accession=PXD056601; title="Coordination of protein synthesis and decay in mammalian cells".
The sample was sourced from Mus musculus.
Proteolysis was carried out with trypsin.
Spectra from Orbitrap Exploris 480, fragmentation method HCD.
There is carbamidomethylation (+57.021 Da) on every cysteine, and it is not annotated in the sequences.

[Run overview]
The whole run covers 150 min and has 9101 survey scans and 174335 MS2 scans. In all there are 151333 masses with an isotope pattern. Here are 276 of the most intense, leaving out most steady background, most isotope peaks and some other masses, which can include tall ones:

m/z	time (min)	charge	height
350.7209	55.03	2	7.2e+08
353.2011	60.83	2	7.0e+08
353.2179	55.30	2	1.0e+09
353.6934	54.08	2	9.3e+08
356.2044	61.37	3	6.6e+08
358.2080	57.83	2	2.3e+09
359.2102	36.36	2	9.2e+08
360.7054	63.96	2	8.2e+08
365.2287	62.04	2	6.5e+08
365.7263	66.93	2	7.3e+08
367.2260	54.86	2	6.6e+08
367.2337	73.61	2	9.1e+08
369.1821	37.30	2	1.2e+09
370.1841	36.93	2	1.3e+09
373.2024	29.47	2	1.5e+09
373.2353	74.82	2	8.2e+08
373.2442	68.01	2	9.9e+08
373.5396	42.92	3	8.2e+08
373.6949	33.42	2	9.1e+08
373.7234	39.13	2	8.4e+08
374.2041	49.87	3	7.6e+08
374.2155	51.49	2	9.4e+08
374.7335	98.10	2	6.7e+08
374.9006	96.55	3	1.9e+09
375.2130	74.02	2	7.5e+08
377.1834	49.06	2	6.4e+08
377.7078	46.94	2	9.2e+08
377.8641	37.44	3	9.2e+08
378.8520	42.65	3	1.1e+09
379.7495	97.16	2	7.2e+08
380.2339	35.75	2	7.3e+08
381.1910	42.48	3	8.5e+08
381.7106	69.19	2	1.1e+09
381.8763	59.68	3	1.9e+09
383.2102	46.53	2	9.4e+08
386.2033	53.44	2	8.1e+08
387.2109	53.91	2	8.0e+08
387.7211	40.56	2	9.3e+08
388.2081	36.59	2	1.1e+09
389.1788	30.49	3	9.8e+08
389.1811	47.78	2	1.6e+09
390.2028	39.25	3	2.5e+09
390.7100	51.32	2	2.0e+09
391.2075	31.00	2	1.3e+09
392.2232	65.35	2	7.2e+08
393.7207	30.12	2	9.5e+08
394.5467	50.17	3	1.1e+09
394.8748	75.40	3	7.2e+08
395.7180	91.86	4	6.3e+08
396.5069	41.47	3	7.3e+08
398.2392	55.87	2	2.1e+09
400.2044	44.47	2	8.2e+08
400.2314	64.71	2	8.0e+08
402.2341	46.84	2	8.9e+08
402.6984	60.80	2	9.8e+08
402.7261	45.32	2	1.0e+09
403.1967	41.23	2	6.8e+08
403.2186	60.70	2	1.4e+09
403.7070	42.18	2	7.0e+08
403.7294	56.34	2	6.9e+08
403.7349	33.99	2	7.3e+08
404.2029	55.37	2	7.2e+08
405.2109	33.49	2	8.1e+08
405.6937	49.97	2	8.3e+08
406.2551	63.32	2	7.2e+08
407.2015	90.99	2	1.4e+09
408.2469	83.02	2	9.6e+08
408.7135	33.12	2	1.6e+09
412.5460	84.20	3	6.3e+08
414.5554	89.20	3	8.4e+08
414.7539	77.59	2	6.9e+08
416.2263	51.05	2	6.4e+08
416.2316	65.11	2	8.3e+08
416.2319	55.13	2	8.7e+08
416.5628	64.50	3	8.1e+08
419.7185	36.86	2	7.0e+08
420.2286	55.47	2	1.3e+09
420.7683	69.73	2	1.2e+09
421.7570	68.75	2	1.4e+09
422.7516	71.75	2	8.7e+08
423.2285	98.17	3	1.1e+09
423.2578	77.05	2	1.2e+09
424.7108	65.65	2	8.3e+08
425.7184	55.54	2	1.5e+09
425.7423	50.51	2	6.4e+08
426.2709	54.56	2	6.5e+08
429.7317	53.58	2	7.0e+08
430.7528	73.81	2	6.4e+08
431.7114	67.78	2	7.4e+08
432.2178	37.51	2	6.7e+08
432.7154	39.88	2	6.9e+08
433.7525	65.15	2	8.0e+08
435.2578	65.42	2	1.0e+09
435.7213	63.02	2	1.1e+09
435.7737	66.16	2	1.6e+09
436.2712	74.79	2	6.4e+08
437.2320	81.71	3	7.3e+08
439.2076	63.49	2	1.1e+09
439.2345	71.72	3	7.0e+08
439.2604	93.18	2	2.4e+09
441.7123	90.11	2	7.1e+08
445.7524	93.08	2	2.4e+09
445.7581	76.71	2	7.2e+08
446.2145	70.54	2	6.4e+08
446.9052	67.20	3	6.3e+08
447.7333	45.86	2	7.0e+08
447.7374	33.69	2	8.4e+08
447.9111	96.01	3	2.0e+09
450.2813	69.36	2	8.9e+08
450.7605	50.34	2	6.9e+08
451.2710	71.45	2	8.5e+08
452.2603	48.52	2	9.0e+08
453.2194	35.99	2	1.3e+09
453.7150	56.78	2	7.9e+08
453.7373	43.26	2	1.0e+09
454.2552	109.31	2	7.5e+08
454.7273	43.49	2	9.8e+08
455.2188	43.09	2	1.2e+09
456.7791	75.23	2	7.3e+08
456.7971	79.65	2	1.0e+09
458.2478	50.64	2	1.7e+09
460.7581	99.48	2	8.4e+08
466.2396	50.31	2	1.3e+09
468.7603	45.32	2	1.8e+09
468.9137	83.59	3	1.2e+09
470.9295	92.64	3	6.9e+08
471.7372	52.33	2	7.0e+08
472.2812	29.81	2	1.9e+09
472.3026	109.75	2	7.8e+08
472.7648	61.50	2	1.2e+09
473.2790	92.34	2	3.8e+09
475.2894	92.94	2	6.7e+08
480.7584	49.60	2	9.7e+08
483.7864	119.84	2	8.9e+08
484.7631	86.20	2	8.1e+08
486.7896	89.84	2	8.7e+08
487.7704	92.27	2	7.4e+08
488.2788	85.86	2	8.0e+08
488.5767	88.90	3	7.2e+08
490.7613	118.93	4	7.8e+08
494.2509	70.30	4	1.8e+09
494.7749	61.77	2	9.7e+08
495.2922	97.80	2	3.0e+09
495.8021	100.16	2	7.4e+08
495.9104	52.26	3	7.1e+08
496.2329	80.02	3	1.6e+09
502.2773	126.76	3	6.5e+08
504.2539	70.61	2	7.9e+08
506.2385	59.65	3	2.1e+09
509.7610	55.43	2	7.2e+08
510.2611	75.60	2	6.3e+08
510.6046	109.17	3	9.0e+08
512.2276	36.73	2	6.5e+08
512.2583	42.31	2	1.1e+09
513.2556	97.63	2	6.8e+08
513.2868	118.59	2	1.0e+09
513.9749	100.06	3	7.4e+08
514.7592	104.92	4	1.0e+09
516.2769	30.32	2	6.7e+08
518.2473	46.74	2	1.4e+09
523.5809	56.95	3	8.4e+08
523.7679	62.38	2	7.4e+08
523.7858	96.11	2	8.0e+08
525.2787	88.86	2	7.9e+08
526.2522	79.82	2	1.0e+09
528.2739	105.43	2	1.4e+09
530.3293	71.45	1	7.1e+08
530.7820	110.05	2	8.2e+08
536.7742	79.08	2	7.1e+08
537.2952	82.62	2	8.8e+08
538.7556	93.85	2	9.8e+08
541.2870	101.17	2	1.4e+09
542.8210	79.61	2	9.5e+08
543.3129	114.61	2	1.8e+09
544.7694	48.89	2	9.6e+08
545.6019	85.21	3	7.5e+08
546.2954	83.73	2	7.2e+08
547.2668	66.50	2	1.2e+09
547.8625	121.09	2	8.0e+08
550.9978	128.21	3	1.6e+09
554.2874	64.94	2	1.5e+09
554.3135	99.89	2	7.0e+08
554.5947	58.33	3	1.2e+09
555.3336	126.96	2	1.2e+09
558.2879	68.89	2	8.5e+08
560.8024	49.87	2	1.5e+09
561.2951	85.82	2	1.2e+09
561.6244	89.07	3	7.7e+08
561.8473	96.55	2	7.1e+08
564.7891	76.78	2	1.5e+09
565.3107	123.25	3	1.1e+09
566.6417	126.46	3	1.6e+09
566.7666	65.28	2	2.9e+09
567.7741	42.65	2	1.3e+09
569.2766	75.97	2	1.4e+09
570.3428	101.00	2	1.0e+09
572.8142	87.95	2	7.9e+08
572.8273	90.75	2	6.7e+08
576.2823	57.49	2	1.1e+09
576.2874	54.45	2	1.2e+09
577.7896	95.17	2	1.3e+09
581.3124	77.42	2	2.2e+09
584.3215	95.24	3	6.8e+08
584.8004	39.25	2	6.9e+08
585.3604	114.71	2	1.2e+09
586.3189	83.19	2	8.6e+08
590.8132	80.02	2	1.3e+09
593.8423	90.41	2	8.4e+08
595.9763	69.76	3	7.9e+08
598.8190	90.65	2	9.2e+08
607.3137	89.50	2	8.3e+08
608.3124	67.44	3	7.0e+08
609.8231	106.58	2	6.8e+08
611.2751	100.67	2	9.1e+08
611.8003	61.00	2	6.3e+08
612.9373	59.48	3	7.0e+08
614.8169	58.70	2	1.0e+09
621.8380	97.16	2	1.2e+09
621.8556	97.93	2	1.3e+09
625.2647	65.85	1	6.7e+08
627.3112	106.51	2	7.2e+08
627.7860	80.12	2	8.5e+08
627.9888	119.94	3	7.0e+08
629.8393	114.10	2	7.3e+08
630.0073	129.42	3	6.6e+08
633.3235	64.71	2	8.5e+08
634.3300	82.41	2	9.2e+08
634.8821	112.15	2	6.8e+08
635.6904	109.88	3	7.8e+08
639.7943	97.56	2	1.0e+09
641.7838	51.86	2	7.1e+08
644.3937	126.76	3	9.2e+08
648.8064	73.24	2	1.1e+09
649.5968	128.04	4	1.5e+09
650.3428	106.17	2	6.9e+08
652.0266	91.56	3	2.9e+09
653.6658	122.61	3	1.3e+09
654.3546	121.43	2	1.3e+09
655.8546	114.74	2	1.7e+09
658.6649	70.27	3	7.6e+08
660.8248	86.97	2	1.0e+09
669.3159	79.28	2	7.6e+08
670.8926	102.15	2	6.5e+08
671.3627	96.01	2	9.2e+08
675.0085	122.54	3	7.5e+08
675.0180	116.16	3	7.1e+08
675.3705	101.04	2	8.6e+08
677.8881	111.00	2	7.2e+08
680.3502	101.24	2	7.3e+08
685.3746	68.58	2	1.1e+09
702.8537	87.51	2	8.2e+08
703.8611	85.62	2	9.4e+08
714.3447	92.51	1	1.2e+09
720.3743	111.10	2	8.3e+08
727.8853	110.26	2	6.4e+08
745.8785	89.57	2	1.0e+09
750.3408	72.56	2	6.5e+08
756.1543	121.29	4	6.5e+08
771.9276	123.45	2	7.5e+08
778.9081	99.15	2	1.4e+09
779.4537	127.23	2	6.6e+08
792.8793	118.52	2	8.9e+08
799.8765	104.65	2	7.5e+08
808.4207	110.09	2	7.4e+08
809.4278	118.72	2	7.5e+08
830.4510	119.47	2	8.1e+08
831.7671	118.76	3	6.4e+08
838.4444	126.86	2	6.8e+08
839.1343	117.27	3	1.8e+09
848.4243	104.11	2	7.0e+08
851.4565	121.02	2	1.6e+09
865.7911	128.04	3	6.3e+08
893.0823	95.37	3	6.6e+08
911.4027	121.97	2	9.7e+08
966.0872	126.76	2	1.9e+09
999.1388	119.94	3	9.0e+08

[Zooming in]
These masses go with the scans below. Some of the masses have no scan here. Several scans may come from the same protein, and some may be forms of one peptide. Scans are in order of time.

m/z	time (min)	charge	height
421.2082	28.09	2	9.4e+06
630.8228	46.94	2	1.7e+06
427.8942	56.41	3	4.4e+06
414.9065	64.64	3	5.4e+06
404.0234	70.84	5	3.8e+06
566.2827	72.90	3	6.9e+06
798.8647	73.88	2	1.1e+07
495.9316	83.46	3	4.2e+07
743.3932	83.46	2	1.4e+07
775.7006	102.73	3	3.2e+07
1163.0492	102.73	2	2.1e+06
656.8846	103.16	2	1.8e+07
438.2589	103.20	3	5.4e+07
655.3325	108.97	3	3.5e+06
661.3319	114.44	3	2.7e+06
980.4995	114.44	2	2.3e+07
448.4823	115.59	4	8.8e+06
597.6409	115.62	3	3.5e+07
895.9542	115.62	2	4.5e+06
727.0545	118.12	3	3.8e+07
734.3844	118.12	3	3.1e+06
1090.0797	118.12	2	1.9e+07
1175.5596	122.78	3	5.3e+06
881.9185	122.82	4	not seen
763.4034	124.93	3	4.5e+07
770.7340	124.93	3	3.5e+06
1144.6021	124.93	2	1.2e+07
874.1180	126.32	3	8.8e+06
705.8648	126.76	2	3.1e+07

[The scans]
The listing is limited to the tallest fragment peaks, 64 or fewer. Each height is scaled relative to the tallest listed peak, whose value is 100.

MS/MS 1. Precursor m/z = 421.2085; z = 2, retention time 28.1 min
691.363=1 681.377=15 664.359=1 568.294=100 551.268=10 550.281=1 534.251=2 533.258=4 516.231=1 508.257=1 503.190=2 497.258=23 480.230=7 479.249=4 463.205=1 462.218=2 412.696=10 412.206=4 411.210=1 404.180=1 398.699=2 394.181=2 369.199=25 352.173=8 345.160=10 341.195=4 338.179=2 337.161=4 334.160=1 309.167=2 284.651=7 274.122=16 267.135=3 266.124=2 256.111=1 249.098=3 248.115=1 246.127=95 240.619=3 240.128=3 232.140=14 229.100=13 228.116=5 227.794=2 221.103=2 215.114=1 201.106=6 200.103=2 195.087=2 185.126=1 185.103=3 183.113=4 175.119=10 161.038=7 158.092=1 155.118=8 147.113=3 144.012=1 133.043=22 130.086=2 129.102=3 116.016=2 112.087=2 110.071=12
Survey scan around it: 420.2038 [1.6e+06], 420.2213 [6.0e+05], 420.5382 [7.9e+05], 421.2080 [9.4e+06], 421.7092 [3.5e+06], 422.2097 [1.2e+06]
Marked peaks:
mz,ion
175.119,y1 +R
232.140,y2 +G
369.199,y3 +H
497.258,y4 +Q
568.294,y5 +A
284.651,y5++
681.377,y6 +L
341.195,y6++
274.122,b2 +CL
345.160,b3 +A
158.092,y1-NH3
215.114,y2-NH3
352.173,y3-NH3
479.249,y4-H2O
480.230,y4-NH3
240.619,y4-NH3++
551.268,y5-NH3
256.111,b2-H2O
133.043,a1
246.127,a2
412.206,precursor-H2O++
412.696,precursor-NH3++
195.087,internal HG
200.103,internal AQ
266.124,internal QH
337.161,internal AQH
394.181,internal AQHG
110.071,H immonium
112.087,R-NH3 immonium
Sequence: CLAQHGR
Conf.: 0.99

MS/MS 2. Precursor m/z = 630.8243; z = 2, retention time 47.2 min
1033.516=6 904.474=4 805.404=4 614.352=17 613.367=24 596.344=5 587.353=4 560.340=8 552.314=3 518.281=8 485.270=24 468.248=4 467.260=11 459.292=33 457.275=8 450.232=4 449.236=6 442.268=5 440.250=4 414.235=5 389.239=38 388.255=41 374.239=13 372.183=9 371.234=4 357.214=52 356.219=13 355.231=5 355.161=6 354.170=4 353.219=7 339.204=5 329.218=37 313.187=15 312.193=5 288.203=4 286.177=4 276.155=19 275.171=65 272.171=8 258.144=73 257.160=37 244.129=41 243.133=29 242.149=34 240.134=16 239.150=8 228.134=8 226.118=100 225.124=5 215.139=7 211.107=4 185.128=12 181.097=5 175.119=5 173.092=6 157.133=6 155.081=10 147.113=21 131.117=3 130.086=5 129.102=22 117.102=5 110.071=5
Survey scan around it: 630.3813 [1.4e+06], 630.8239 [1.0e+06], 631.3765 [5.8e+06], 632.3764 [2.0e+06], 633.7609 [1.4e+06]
Marked peaks:
mz,ion
147.113,y1 +K
449.236,y4 +STN
805.404,y7 +Q(+0.98)QV
904.474,y8 +V
1033.516,y9 +E
228.134,b2 +VQ
129.102,y1-H2O
130.086,y1-NH3
244.129,y2-NH3
211.107,b2-NH3
Sequence: VQEVQ(+0.98)QVSTNK
Conf.: 0.30
Also possible: VQEVQQ(+0.98)VSTNK (0.25); something unlisted (0.45)

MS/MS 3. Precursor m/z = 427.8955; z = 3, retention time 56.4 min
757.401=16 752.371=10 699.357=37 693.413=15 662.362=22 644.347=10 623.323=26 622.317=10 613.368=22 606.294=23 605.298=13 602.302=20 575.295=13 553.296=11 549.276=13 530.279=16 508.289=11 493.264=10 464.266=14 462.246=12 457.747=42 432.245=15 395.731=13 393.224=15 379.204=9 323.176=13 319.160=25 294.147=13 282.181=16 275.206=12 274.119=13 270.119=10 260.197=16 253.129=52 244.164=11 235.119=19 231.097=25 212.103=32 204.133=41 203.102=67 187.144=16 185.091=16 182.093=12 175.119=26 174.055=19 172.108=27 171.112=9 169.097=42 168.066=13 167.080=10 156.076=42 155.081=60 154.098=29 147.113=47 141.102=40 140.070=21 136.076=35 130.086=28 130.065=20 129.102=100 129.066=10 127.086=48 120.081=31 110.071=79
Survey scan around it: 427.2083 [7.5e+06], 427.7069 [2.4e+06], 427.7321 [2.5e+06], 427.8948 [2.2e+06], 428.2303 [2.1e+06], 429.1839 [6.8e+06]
Marked peaks:
mz,ion
156.076,y1 +H
253.129,y2 +P
508.289,y5 +AAL
323.176,y6++ +H
457.747,y9++ +PTA
493.264,y10++ +A
235.119,y2-H2O
182.093,b2-H2O
172.108,a2
110.071,H immonium
Sequence: QAPAPTAHAALPH
Conf.: 0.85
Also possible: something unlisted (0.15)

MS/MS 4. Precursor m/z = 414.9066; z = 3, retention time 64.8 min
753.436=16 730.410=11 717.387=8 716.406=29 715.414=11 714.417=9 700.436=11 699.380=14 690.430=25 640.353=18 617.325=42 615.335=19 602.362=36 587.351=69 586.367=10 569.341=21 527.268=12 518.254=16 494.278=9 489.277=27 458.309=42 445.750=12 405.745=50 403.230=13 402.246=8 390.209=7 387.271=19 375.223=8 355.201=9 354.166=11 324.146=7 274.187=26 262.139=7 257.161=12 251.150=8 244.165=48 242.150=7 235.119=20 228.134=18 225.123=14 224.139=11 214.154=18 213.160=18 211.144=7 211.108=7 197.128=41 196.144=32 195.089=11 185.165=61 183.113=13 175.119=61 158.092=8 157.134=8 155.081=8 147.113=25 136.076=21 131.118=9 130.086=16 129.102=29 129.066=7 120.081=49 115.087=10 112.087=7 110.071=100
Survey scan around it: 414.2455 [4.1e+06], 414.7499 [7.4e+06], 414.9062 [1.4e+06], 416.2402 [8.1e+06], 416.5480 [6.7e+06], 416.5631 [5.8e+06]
Marked peaks:
mz,ion
175.119,y1 +R
390.209,y4 +ASG
527.268,y5 +H
640.353,y6 +L
753.436,y7 +L
445.750,y8++ +H
494.278,y9++ +P
158.092,y1-NH3
115.087,a2
110.071,H immonium
112.087,R-NH3 immonium
Sequence: AALPHLLHASGR
Conf.: 0.95

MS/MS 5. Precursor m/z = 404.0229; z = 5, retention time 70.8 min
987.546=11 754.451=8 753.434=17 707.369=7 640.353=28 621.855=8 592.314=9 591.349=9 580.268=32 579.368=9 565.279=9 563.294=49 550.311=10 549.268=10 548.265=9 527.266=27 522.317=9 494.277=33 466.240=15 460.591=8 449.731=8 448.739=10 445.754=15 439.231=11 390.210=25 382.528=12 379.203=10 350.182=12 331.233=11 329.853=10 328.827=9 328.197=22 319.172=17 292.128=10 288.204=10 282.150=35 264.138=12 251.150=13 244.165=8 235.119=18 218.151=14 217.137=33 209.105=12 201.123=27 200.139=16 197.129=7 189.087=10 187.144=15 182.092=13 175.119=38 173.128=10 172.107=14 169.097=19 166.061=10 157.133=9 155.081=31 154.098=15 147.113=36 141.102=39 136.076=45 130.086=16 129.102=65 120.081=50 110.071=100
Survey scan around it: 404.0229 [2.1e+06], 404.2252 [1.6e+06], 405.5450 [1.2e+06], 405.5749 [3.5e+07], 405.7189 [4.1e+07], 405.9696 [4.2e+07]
Compared with scan 4, the neutral mass is about 773.38 Da heavier. Recurring here: that scan's y1, y4, y5, y6, y7, y8++ and y9++.
Marked peaks:
mz,ion
175.119,y1 +R
319.172,y3 +SG
390.210,y4 +A
527.266,y5 +H
264.138,y5++
640.353,y6 +L
753.434,y7 +L
445.754,y8++ +H
987.546,y9 +P
494.277,y9++
329.853,y9+++
621.855,y12++ +AAL
460.591,y13+++ +H
550.311,y16+++ +PTA
182.092,b2-H2O
350.182,b4-H2O
549.268,b6-NH3
449.731,b10-H2O++
172.107,a2
110.071,H immonium
Sequence: QAPAPTAHAALPHLLHASGR
Conf.: 0.99

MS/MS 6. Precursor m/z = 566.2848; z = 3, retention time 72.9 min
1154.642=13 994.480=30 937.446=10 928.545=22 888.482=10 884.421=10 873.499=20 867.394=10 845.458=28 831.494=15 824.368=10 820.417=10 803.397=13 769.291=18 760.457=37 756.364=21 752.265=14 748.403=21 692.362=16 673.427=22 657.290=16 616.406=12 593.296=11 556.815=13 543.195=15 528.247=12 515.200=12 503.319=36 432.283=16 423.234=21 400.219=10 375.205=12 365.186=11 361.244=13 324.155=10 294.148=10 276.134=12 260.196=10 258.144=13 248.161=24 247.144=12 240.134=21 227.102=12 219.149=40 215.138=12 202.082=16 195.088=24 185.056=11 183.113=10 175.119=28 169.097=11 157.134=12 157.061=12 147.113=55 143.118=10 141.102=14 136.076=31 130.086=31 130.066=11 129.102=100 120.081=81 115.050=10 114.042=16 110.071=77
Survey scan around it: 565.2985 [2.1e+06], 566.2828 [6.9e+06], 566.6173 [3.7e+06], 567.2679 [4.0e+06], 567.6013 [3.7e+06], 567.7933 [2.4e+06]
Marked peaks:
mz,ion
147.113,y1 +K
248.161,y2 +T
361.244,y3 +L
432.283,y4 +A
503.319,y5 +A
616.406,y6 +L
673.427,y7 +G
760.457,y8 +S
831.494,y9 +A
928.545,y10 +P
1154.642,y12 +PE
202.082,b2 +SN
543.195,b5 +M(+15.99)GH
769.291,b7 +PE
129.102,y1-H2O
130.086,y1-NH3
185.056,b2-NH3
752.265,b7-NH3
515.200,a5
240.134,internal SGL-H2O
258.144,internal SGL
324.155,internal PEP
110.071,H immonium
Sequence: SNM(+15.99)GHPEPASGLAALTK
Conf.: 0.99
Likely also present: VFQVEYAM(+15.99)K, 2+, precursor 565.78. Ions: b2 247.144, y2 294.148, y3 365.186, b3 375.205, y4 528.247, y5 657.290, y6 756.364, y7 884.421

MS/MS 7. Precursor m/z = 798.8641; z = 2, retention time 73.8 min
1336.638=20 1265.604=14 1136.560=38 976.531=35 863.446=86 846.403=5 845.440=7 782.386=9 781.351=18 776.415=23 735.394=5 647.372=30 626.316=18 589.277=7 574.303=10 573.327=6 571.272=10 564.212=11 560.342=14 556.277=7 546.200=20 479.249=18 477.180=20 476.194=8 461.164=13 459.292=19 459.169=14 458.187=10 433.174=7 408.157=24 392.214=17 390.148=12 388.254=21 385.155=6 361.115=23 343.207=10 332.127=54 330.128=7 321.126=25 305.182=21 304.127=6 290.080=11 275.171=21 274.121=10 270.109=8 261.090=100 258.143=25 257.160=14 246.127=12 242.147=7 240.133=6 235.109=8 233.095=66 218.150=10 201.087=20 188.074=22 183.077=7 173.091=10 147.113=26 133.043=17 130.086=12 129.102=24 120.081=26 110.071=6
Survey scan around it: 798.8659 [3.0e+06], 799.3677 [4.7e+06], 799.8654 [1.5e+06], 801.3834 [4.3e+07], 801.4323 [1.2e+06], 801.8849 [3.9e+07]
Marked peaks:
mz,ion
147.113,y1 +K
275.171,y2 +Q
388.254,y3 +L
459.292,y4 +A
560.342,y5 +T
647.372,y6 +S
776.415,y7 +E
863.446,y8 +S
976.531,y9 +L
1136.560,y10 +C
1265.604,y11 +E
1336.638,y12 +A
261.090,b2 +ME
332.127,b3 +A
461.164,b4 +E
129.102,y1-H2O
130.086,y1-NH3
257.160,y2-H2O
258.143,y2-NH3
845.440,y8-H2O
233.095,a2
433.174,a4
173.091,internal TA
183.077,internal EA-H2O
201.087,internal EA
242.147,internal LQ
246.127,internal CL-CO
274.121,internal CL
290.080,internal EC
330.128,internal EAE
361.115,internal AEC
133.043,C(cam) immonium
Sequence: MEAECLSESTALQK
Conf.: 0.99

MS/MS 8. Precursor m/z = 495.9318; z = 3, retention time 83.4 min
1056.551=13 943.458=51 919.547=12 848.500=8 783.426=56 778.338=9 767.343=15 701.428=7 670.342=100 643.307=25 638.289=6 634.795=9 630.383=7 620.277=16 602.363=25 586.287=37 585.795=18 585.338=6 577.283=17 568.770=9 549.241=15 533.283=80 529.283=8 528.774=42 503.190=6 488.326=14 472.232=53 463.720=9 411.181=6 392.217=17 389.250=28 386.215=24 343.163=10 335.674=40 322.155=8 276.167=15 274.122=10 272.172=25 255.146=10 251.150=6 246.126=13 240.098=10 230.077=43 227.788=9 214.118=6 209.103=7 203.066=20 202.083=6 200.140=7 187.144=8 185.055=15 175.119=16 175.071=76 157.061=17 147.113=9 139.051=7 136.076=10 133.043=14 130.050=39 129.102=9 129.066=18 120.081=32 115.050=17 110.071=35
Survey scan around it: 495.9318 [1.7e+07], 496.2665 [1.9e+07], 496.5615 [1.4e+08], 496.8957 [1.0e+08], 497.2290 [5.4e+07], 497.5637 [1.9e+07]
Marked peaks:
mz,ion
175.119,y1 +R
276.167,y2 +T
389.250,y3 +L
602.363,y5 +NV
701.428,y6 +V
848.500,y7 +F
638.289,b6
585.338,y5-NH3
240.098,b2-H2O
549.241,b5-H2O
620.277,b6-H2O
767.343,b7-H2O
110.071,H immonium
120.081,F immonium
Sequence: EQTAHAFVNVLTR
Conf.: 0.99
Likely also present: DSNNLCLHFNPR, 3+, precursor 496.23. Ions: b2 203.066, y2 272.172, y3 386.215, y4 533.283, y5 670.342, y6 783.426, y7 943.458

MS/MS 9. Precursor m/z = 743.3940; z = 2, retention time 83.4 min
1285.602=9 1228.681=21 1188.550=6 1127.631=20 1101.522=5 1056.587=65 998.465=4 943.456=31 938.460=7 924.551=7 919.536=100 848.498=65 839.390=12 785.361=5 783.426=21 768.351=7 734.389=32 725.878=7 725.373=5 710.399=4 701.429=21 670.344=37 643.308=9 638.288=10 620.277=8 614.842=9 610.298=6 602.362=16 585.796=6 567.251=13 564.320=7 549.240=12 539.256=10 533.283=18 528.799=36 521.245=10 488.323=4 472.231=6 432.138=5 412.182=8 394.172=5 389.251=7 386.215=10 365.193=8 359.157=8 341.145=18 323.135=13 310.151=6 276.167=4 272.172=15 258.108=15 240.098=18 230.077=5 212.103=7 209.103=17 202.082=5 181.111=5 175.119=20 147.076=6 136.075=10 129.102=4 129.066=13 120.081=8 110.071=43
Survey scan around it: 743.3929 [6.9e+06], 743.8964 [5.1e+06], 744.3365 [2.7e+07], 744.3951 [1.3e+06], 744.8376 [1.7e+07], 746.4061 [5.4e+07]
Same neutral mass as scan 8, at another charge and at about the same time. The peaks in common include scan 8's b6, y1, y2, y3, y5, y6 and y7.
Marked peaks:
mz,ion
175.119,y1 +R
276.167,y2 +T
389.251,y3 +L
488.323,y4 +V
602.362,y5 +N
701.429,y6 +V
848.498,y7 +F
919.536,y8 +A
1056.587,y9 +H
528.799,y9++
1127.631,y10 +A
564.320,y10++
1228.681,y11 +T
614.842,y11++
258.108,b2 +EQ
359.157,b3 +T
567.251,b5 +AH
638.288,b6 +A
785.361,b7 +F
998.465,b9 +VN
240.098,b2-H2O
341.145,b3-H2O
412.182,b4-H2O
549.240,b5-H2O
620.277,b6-H2O
539.256,a5
610.298,a6
734.389,precursor-H2O++
209.103,internal AH
310.151,internal TAH
110.071,H immonium
120.081,F immonium
Sequence: EQTAHAFVNVLTR
Conf.: 0.99

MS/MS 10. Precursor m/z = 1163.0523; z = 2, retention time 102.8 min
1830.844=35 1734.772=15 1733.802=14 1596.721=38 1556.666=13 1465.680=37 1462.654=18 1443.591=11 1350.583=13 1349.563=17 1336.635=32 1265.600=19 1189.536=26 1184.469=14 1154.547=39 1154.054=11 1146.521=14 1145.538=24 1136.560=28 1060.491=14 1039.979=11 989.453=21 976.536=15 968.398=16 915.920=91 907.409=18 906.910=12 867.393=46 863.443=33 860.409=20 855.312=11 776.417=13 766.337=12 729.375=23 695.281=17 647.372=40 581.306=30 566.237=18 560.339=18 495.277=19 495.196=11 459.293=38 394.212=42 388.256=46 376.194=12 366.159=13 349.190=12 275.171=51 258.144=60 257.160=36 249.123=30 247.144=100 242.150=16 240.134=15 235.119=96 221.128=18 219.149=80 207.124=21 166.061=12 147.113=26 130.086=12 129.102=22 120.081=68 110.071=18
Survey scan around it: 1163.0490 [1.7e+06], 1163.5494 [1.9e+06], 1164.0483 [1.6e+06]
Compared with scan 7, this peptide measures about 728.38 Da heavier. The peaks in common include scan 7's y5, y6, y7, y8, y9, y10, y11 and y12. Moved by the same mass: scan 7's b2 to 989.453 (b8 here), b3 to 1060.491 (b9 here), b4 to 1189.536 (b10 here).
Marked peaks:
mz,ion
147.113,y1 +K
275.171,y2 +Q
388.256,y3 +L
459.293,y4 +A
560.339,y5 +T
647.372,y6 +S
776.417,y7 +E
863.443,y8 +S
976.536,y9 +L
1136.560,y10 +C
1265.600,y11 +E
1336.635,y12 +A
1465.680,y13 +E
1596.721,y14 +M
867.393,y15++ +H
1830.844,y16 +P
915.920,y16++
1039.979,y18++ +FT
247.144,b2 +FV
394.212,b3 +F
729.375,b6 +TPH
860.409,b7 +M
989.453,b8 +E
1060.491,b9 +A
1189.536,b10 +E
1349.563,b11 +C
1462.654,b12 +L
129.102,y1-H2O
130.086,y1-NH3
257.160,y2-H2O
258.144,y2-NH3
906.910,y16-H2O++
907.409,y16-NH3++
766.337,b13-H2O++
219.149,a2
207.124,internal PH-CO
221.128,internal FT-CO
235.119,internal PH
242.150,internal LQ
249.123,internal FT
366.159,internal PHM
566.237,internal PHMEA
695.281,internal PHMEAE
110.071,H immonium
120.081,F immonium
Sequence: FVFTPHMEAECLSESTALQK
Conf.: 0.99

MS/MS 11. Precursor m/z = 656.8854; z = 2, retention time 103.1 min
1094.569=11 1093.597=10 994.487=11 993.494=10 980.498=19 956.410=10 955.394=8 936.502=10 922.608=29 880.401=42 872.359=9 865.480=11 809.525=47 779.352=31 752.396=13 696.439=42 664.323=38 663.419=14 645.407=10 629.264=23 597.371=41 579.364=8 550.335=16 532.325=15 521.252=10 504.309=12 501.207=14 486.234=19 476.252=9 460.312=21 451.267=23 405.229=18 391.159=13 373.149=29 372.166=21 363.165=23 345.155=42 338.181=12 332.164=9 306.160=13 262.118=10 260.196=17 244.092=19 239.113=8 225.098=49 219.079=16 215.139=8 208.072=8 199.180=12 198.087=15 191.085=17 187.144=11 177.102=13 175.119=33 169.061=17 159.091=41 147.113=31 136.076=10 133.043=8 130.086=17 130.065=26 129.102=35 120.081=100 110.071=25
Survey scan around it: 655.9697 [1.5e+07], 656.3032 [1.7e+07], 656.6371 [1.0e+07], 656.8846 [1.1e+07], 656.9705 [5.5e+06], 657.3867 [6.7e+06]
Marked peaks:
mz,ion
147.113,y1 +K
260.196,y2 +L
460.312,y4 +TV
597.371,y5 +H
696.439,y6 +V
809.525,y7 +L
922.608,y8 +L
244.092,b3 +EGG
391.159,b4 +F
129.102,y1-H2O
130.086,y1-NH3
579.364,y5-H2O
169.061,b2-H2O
373.149,b4-H2O
486.234,b5-H2O
363.165,a4
262.118,internal GGF
338.181,internal VHT
451.267,internal LVHT
110.071,H immonium
120.081,F immonium
Sequence: EGGFLLVHTVLK
Conf.: 0.99
Likely also present: SHFEQWGTLTDCVVMR, 3+, precursor 655.97. Ions: y1 175.119, b2 225.098, y2 306.160, b3 372.166, y3 405.229, b4 501.207, b5 629.264, y5 664.323, y6 779.352, y7 880.401

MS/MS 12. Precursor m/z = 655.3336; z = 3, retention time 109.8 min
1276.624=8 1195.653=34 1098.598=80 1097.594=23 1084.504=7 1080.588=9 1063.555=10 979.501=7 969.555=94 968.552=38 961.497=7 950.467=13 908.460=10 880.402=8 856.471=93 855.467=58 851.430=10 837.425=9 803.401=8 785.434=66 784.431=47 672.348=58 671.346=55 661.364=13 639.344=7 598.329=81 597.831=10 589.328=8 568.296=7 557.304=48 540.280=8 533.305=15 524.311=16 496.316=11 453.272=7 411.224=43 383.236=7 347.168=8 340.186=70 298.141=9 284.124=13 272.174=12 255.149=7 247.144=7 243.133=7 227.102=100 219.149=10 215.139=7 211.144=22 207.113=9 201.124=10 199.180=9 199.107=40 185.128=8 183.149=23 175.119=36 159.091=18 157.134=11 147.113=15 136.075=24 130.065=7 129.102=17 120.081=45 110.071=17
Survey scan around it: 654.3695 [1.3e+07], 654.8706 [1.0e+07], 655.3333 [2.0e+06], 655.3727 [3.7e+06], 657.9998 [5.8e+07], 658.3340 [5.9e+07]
Marked peaks:
mz,ion
175.119,y1 +R
533.305,y5
661.364,y6 +Q
851.430,y7 +W(+3.99)
979.501,y8 +Q
1276.624,y11 +PEA
785.434,b7
961.497,y8-H2O
272.174,a2
159.091,W immonium
Sequence: WLSTSIPEAQW(+3.99)QSSLAR
Conf.: 0.40
Also possible: something unlisted (0.60)

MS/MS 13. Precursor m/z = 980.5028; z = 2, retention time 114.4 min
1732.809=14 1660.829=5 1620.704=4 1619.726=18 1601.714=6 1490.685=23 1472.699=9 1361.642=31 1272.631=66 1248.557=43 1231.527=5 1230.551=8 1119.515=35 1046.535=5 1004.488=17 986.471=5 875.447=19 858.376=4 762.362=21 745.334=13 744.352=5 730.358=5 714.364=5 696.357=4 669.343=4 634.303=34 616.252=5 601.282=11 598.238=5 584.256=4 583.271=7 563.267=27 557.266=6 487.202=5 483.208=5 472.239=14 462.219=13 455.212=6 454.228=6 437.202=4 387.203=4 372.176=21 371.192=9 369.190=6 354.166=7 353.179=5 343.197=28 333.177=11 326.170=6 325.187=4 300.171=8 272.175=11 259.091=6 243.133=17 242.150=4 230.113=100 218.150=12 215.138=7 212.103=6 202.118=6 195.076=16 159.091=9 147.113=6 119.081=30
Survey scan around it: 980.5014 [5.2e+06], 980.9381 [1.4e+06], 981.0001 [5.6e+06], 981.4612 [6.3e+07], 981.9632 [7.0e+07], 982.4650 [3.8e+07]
Marked peaks:
mz,ion
1046.535,y9
1272.631,y11 +PE
1660.829,y15
300.171,b2 +WL
387.203,b3 +S
369.190,b3-H2O
272.175,a2
159.091,W immonium
Sequence: WLSTSIPEAQWQSSLAR
Conf.: 0.90
Likely also present: TQLEELEDELQATEDAK, 2+, precursor 981.46. Ions: y1 147.113, y2 218.150, b2 230.113, y3 333.177, b3 343.197, y4 462.219, b4 472.239, y5 563.267, b5 601.282, y6 634.303, b6 714.364, y7 762.362, y8 875.447, y9 1004.488, y10 1119.515, y11 1248.557, y12 1361.642, y13 1490.685, y14 1619.726, y15 1732.809

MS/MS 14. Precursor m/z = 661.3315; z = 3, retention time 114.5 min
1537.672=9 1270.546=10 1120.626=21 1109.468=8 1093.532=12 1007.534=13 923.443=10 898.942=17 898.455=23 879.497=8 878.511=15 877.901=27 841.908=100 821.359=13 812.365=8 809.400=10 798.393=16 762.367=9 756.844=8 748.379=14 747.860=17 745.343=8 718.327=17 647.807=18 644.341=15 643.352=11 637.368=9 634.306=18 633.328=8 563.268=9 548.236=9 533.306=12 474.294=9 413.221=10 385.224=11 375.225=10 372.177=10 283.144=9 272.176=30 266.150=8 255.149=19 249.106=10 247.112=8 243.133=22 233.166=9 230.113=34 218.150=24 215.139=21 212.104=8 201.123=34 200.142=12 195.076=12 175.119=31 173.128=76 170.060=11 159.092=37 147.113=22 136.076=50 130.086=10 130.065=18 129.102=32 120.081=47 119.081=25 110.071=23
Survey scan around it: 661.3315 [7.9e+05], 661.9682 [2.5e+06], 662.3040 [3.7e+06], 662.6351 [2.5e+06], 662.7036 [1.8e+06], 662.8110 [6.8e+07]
Marked peaks:
mz,ion
175.119,y1 +R
533.306,y5
647.807,y11++
747.860,y13++ +SI
798.393,y14++ +T
841.908,y15++ +S
898.455,y16++ +L
643.352,y6-H2O
644.341,y6-NH3
272.176,a2
159.092,W immonium
Sequence: WLSTSIPEAQWQSSLAR, carrying a sodium ion in place of a proton (+21.982 Da) at an undetermined site
Conf.: 0.40
Also possible: something unlisted (0.60)

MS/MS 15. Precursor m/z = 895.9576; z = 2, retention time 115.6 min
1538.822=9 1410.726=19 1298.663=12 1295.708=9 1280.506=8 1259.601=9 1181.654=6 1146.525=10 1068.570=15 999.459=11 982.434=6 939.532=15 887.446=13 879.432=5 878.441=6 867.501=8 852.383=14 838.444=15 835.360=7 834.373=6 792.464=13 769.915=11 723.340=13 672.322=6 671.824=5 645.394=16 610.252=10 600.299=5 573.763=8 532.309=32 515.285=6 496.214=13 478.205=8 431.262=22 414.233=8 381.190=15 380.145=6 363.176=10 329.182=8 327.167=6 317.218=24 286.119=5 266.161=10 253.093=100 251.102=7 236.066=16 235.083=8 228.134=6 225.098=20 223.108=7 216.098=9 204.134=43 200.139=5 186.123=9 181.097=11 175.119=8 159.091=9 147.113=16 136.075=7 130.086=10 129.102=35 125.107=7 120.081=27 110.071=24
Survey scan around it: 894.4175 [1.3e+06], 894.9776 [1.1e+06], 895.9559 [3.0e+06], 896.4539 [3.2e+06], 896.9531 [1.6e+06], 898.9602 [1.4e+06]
Marked peaks:
mz,ion
147.113,y1 +K
204.134,y2 +G
317.218,y3 +L
431.262,y4 +N
532.309,y5 +T
645.394,y6 +L
792.464,y7 +F
939.532,y8 +F
1068.570,y9 +E
1181.654,y10 +L
1295.708,y11 +N
1410.726,y12 +D
1538.822,y13 +K
769.915,y13++
838.444,y14++ +H
253.093,b2 +DH
381.190,b3 +K
496.214,b4 +D
610.252,b5 +N
723.340,b6 +L
852.383,b7 +E
999.459,b8 +F
1146.525,b9 +F
573.763,b9++
1259.601,b10 +L
129.102,y1-H2O
130.086,y1-NH3
186.123,y2-H2O
414.233,y4-NH3
515.285,y5-NH3
235.083,b2-H2O
363.176,b3-H2O
478.205,b4-H2O
834.373,b7-H2O
835.360,b7-NH3
982.434,b8-NH3
671.824,b11-H2O++
672.322,b11-NH3++
225.098,a2
887.446,precursor-NH3++
200.139,internal NL-CO
216.098,internal TN
228.134,internal NL
266.161,internal HK
329.182,internal LTN
110.071,H immonium
120.081,F immonium
Sequence: DHKDNLEFFLTNLGK
Conf.: 0.99

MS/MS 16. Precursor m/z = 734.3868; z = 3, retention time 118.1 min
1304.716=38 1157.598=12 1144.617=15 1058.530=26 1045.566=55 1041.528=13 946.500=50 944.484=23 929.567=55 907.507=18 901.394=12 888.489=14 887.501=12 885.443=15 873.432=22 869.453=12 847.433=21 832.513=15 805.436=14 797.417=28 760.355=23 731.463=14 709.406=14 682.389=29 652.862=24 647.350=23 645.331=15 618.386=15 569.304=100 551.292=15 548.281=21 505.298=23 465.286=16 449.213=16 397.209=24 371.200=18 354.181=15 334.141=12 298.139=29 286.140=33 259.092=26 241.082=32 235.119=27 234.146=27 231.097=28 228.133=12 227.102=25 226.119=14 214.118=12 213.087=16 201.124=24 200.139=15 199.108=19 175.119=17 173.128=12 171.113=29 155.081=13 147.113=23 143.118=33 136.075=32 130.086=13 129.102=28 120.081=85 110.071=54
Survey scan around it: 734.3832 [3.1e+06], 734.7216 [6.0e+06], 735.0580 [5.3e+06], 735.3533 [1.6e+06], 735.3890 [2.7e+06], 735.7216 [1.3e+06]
Marked peaks: nothing assigned
Sequence: no peptide assigned

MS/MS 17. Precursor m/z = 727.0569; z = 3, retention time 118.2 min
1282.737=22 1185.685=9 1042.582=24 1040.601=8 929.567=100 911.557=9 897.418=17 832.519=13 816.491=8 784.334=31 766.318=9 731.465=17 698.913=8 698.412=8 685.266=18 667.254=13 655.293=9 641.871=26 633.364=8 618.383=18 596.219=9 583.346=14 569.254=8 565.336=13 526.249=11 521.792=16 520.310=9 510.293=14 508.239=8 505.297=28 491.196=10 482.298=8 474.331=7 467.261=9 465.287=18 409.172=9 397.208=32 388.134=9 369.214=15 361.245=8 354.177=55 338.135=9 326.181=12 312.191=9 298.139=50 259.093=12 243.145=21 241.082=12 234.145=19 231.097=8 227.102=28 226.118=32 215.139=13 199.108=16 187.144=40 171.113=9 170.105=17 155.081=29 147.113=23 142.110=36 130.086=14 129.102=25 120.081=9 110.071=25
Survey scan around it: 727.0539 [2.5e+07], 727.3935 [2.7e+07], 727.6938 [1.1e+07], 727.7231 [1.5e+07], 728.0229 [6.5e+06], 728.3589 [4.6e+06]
Marked peaks:
mz,ion
147.113,y1 +K
234.145,y2 +S
505.297,y5 +SAI
618.383,y6 +I
731.465,y7 +L
832.519,y8 +T
929.567,y9 +P
465.287,y9++
1185.685,y12 +GAQ
1282.737,y13 +P
641.871,y13++
698.412,y14++ +L
259.093,b2 +EE
388.134,b3 +E
685.266,b6 +PEA
784.334,b7 +V
897.418,b8 +L
129.102,y1-H2O
130.086,y1-NH3
911.557,y9-H2O
1040.601,y10-NH3
520.310,y10-H2O++
633.364,y13-NH3++
241.082,b2-H2O
596.219,b5-H2O
667.254,b6-H2O
766.318,b7-H2O
231.097,a2
155.081,internal PG
171.113,internal AV
187.144,internal TL-CO
199.108,internal PT
215.139,internal TL
226.118,internal QP
227.102,internal EP
298.139,internal PEA
312.191,internal PTL
354.177,internal PGAQ
397.208,internal PEAV
510.293,internal PEAVL
583.346,internal PTLISA
698.913,y14++ iso1
Sequence: EEEPEAVLPGAQPTLISAISK
Conf.: 0.99

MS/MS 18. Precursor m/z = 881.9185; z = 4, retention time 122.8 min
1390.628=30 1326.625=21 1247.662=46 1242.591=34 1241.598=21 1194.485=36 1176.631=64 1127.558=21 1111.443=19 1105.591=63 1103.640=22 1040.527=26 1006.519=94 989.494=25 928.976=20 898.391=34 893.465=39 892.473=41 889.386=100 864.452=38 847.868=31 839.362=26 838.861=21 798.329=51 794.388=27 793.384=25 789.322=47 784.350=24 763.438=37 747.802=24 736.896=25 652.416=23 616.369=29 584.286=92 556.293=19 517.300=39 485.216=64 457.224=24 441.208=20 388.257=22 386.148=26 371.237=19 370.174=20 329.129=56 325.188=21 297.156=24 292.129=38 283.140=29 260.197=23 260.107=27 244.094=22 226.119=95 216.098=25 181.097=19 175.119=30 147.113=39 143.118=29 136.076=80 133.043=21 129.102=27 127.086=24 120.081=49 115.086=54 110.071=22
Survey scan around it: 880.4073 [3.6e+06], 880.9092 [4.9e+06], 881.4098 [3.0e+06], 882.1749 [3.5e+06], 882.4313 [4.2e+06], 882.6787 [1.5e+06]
Marked peaks:
mz,ion
147.113,y1 +K
260.197,y2 +L
388.257,y3 +Q
517.300,y4 +E
616.369,y5 +V
763.438,y6 +F
892.473,y7 +E
1006.519,y8 +N
1105.591,y9 +V
1176.631,y10 +A
1247.662,y11 +A
736.896,y13++ +PQ
329.129,b3 +CPA
386.148,b4 +G
485.216,b5 +V
584.286,b6 +V
747.802,b14++
798.329,b15++ +T
847.868,b16++ +V
898.391,b17++ +T
129.102,y1-H2O
989.494,y8-NH3
789.322,b15-H2O++
838.861,b16-H2O++
839.362,b16-NH3++
889.386,b17-H2O++
133.043,a1
457.224,a5
556.293,a6
216.098,internal NE-CO
226.119,internal PQ
244.094,internal NE
283.140,internal GPQ
297.156,internal PQA
325.188,internal PAGV
370.174,internal SGPQ
110.071,H immonium
120.081,F immonium
Sequence: CPAGVVPACHNSEDTVTISGPQAAVNEFVEQLK
Conf.: 0.90

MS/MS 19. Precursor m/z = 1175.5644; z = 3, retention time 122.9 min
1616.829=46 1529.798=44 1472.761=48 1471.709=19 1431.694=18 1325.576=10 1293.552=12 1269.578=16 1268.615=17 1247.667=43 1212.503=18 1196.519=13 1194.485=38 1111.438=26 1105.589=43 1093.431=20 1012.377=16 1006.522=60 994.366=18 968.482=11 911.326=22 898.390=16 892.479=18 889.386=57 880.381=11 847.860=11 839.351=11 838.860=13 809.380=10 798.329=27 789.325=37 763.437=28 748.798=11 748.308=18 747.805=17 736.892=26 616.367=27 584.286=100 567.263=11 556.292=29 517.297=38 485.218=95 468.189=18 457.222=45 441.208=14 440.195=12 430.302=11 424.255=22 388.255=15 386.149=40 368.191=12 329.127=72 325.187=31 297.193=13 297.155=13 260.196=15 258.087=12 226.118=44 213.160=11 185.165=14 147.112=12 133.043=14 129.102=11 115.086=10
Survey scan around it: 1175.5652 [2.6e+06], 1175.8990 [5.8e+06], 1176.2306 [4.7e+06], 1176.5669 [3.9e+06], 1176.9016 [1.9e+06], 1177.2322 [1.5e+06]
The same neutral mass as scan 18, in a different charge state and at about the same time. The peaks in common include scan 18's y4, y5, y6, y7, y8, y9, y11 and y13++.
Marked peaks:
mz,ion
147.112,y1 +K
260.196,y2 +L
388.255,y3 +Q
517.297,y4 +E
616.367,y5 +V
763.437,y6 +F
892.479,y7 +E
1006.522,y8 +N
1105.589,y9 +V
1247.667,y11 +AA
1472.761,y13 +PQ
736.892,y13++
1529.798,y14 +G
1616.829,y15 +S
258.087,b2 +CP
329.127,b3 +A
386.149,b4 +G
485.218,b5 +V
584.286,b6 +V
747.805,b14++
798.329,b15++ +T
847.860,b16++ +V
898.390,b17++ +T
129.102,y1-H2O
789.325,b15-H2O++
838.860,b16-H2O++
839.351,b16-NH3++
889.386,b17-H2O++
133.043,a1
457.222,a5
556.292,a6
226.118,internal PQ
297.155,internal PQA
325.187,internal PAGV
368.191,internal PQAA
424.255,internal PAGVV
748.308,b14++ iso1
Sequence: CPAGVVPACHNSEDTVTISGPQAAVNEFVEQLK
Conf.: 0.99

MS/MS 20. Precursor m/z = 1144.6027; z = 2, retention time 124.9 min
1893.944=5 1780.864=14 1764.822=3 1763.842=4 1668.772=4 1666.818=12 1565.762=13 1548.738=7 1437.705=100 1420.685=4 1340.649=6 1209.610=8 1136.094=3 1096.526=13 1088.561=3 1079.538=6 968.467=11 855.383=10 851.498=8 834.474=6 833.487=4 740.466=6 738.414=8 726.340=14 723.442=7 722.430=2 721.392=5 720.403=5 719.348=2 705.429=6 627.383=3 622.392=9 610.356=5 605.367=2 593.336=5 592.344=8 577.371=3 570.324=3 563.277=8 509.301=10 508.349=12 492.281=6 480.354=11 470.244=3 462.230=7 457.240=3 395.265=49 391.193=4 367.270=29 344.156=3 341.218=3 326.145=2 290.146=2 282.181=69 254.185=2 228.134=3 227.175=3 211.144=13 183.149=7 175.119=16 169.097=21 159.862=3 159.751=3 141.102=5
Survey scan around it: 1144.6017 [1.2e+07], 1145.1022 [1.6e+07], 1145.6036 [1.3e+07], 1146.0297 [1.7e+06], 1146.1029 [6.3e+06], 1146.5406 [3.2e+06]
Marked peaks:
mz,ion
175.119,y1 +R
290.146,y2 +D
391.193,y3 +T
462.230,y4 +A
563.277,y5 +T
726.340,y6 +Y
855.383,y7 +E
968.467,y8 +L
1096.526,y9 +Q
1209.610,y10 +L
1340.649,y11 +M
1437.705,y12 +P
719.348,y12++
1565.762,y13 +Q
1666.818,y14 +T
1780.864,y15 +N
1893.944,y16 +L
211.144,b2 +IP
282.181,b3 +A
395.265,b4 +L
508.349,b5 +L
622.392,b6 +N
723.442,b7 +T
851.498,b8 +Q
1420.685,y12-NH3
1548.738,y13-NH3
1079.538,y19-NH3++
605.367,b6-NH3
705.429,b7-H2O
833.487,b8-H2O
834.474,b8-NH3
183.149,a2
254.185,a3
367.270,a4
480.354,a5
1136.094,precursor-NH3++
141.102,internal PA-CO
169.097,internal PA
227.175,internal LL
228.134,internal LN
326.145,internal NTQ-H2O
341.218,internal LLN
344.156,internal NTQ
457.240,internal LNTQ
470.244,internal QPML
610.356,internal PALLNT
Sequence: IPALLNTQPMLQLEYTATDR
Conf.: 0.99

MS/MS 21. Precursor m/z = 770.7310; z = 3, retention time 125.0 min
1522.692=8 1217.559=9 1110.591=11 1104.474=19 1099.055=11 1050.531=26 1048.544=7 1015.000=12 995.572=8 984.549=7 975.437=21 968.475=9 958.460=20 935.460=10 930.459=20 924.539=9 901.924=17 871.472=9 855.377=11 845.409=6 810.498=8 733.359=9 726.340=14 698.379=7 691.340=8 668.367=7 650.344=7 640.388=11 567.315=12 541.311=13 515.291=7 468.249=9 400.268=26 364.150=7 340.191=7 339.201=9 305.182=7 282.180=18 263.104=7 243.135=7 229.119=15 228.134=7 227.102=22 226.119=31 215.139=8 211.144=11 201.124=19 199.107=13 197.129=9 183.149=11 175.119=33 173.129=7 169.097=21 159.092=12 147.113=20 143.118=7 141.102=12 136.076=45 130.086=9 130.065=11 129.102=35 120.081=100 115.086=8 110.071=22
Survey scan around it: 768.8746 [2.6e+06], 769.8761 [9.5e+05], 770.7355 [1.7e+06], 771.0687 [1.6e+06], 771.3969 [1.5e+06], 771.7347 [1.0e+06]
Marked peaks: nothing assigned
Sequence: none found

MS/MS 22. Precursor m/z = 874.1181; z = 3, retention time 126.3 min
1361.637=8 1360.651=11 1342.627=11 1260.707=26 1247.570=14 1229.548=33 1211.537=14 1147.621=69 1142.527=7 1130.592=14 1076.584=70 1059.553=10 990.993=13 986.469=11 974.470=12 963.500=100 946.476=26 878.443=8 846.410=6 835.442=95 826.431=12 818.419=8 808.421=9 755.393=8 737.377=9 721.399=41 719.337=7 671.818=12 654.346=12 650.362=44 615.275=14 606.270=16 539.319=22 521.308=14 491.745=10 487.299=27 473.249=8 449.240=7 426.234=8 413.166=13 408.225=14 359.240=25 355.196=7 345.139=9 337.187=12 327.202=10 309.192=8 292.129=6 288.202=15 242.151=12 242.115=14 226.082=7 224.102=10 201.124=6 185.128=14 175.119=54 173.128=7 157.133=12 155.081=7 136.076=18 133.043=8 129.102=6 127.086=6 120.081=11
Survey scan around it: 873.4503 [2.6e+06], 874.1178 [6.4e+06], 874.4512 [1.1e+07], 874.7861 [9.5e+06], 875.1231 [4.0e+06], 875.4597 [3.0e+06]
Marked peaks:
mz,ion
175.119,y1 +R
288.202,y2 +I
359.240,y3 +A
487.299,y4 +Q
650.362,y5 +Y
721.399,y6 +A
835.442,y7 +N
963.500,y8 +Q
1076.584,y9 +L
1147.621,y10 +A
1260.707,y11 +L
155.081,b2 +GP
242.115,b3 +S
355.196,b4 +I
426.234,b5 +A
539.319,b6 +L
654.346,b7 +D
755.393,b8 +T
826.431,b9 +A
986.469,b10 +C
1360.651,b14
818.419,y7-NH3
946.476,y8-NH3
1059.553,y9-NH3
1130.592,y10-NH3
224.102,b3-H2O
337.187,b4-H2O
408.225,b5-H2O
521.308,b6-H2O
737.377,b8-H2O
808.421,b9-H2O
1229.548,b13-H2O
1342.627,b14-H2O
127.086,a2
327.202,a4
157.133,internal IA-CO
173.128,internal SI-CO
185.128,internal IA
201.124,internal SI
242.151,internal LQ
292.129,internal YQ
133.043,C(cam) immonium
136.076,Y immonium
Sequence: GPSIALDTACSSSLLALQNAYQAIR
Conf.: 0.99

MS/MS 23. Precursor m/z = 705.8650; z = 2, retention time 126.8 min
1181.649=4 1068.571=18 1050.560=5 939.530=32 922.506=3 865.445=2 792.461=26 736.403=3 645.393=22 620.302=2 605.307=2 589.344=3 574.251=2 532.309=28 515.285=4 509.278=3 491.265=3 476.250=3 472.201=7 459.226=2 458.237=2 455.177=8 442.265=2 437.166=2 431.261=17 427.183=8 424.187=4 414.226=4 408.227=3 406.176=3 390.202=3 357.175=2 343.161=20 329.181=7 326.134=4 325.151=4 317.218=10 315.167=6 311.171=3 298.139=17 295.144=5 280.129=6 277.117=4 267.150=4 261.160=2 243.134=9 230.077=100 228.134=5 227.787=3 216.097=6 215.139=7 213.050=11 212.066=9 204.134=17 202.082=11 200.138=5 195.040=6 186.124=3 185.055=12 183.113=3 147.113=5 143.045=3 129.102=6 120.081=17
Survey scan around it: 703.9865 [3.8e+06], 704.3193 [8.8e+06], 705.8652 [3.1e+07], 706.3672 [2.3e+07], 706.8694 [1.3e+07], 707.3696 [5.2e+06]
Compared with scan 15, the neutral mass is about 380.19 Da lighter. The peaks in common include scan 15's y3, y4, y5, y6, y7, y8, y9 and y10. Shifted by that mass: that scan's b6 to 343.161 (b3 here), b7 to 472.201 (b4 here).
Marked peaks:
mz,ion
147.113,y1 +K
204.134,y2 +G
317.218,y3 +L
431.261,y4 +N
532.309,y5 +T
645.393,y6 +L
792.461,y7 +F
939.530,y8 +F
1068.571,y9 +E
1181.649,y10 +L
230.077,b2 +DN
343.161,b3 +L
472.201,b4 +E
129.102,y1-H2O
186.124,y2-H2O
515.285,y5-NH3
922.506,y8-NH3
1050.560,y9-H2O
212.066,b2-H2O
213.050,b2-NH3
325.151,b3-H2O
326.134,b3-NH3
455.177,b4-NH3
202.082,a2
315.167,a3
200.138,internal NL-CO
215.139,internal LT
216.097,internal TN
228.134,internal NL
243.134,internal LE
261.160,internal FL
267.150,internal FF-CO
277.117,internal EF
295.144,internal FF
311.171,internal LTN-H2O
329.181,internal LTN
357.175,internal NLE
390.202,internal LEF
406.176,internal EFF-H2O
408.227,internal FFL
424.187,internal EFF
442.265,internal LTNL
476.250,internal FLTN
509.278,internal FFLT
120.081,F immonium
Sequence: DNLEFFLTNLGK
Conf.: 0.99

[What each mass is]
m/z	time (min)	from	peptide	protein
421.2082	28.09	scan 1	CLAQHGR	Fasn
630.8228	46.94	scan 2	VQEVQ(+0.98)QVSTNK (only a guess)	Fasn, if the peptide is right
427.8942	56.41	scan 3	QAPAPTAHAALPH	Fasn
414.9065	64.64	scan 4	AALPHLLHASGR	Fasn
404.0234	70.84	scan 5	QAPAPTAHAALPHLLHASGR	Fasn
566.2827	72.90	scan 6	SNM(+15.99)GHPEPASGLAALTK	Fasn
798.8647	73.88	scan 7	MEAECLSESTALQK	Fasn
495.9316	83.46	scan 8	EQTAHAFVNVLTR	Fasn
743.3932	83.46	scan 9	EQTAHAFVNVLTR	Fasn
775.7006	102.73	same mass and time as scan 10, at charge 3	FVFTPHMEAECLSESTALQK	Fasn
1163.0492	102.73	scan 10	FVFTPHMEAECLSESTALQK	Fasn
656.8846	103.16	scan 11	EGGFLLVHTVLK	Fasn
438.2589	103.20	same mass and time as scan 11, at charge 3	EGGFLLVHTVLK	Fasn
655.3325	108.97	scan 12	WLSTSIPEAQW(+3.99)QSSLAR (only a guess)	Fasn, if the peptide is right
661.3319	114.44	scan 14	WLSTSIPEAQWQSSLAR and a sodium ion in place of a proton (+21.982 Da), position not fixed by the fragments (only a guess)	Fasn, if the peptide is right
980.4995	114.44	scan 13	WLSTSIPEAQWQSSLAR	Fasn
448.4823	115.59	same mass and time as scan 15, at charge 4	DHKDNLEFFLTNLGK	Fasn
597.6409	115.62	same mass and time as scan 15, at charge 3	DHKDNLEFFLTNLGK	Fasn
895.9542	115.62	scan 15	DHKDNLEFFLTNLGK	Fasn
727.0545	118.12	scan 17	EEEPEAVLPGAQPTLISAISK	Fasn
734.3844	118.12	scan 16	unlabelled	-
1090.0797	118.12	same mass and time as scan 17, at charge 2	EEEPEAVLPGAQPTLISAISK	Fasn
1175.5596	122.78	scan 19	CPAGVVPACHNSEDTVTISGPQAAVNEFVEQLK	Fasn
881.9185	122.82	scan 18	CPAGVVPACHNSEDTVTISGPQAAVNEFVEQLK	Fasn
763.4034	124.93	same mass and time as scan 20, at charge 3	IPALLNTQPMLQLEYTATDR	Fasn
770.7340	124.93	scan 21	unlabelled	-
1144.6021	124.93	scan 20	IPALLNTQPMLQLEYTATDR	Fasn
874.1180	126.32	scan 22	GPSIALDTACSSSLLALQNAYQAIR	Fasn
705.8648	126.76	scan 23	DNLEFFLTNLGK	Fasn

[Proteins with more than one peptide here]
- Scans 1, 3, 4, 5, 6, 7, 8, 9, 10, 11, 13, 15, 17, 18, 19, 20, 22 and 23: 16 peptides of Fatty acid synthase (Fasn, P19096). These scans cover residues 152-176, 327-343, 410-429, 634-666, 712-728, 788-802, 1118-1137, 1251-1270, 1333-1344, 1519-1531, 1752-1758 and 1851-1871 of its 2504 residues. Scans 2, 12 and 14 may belong here too.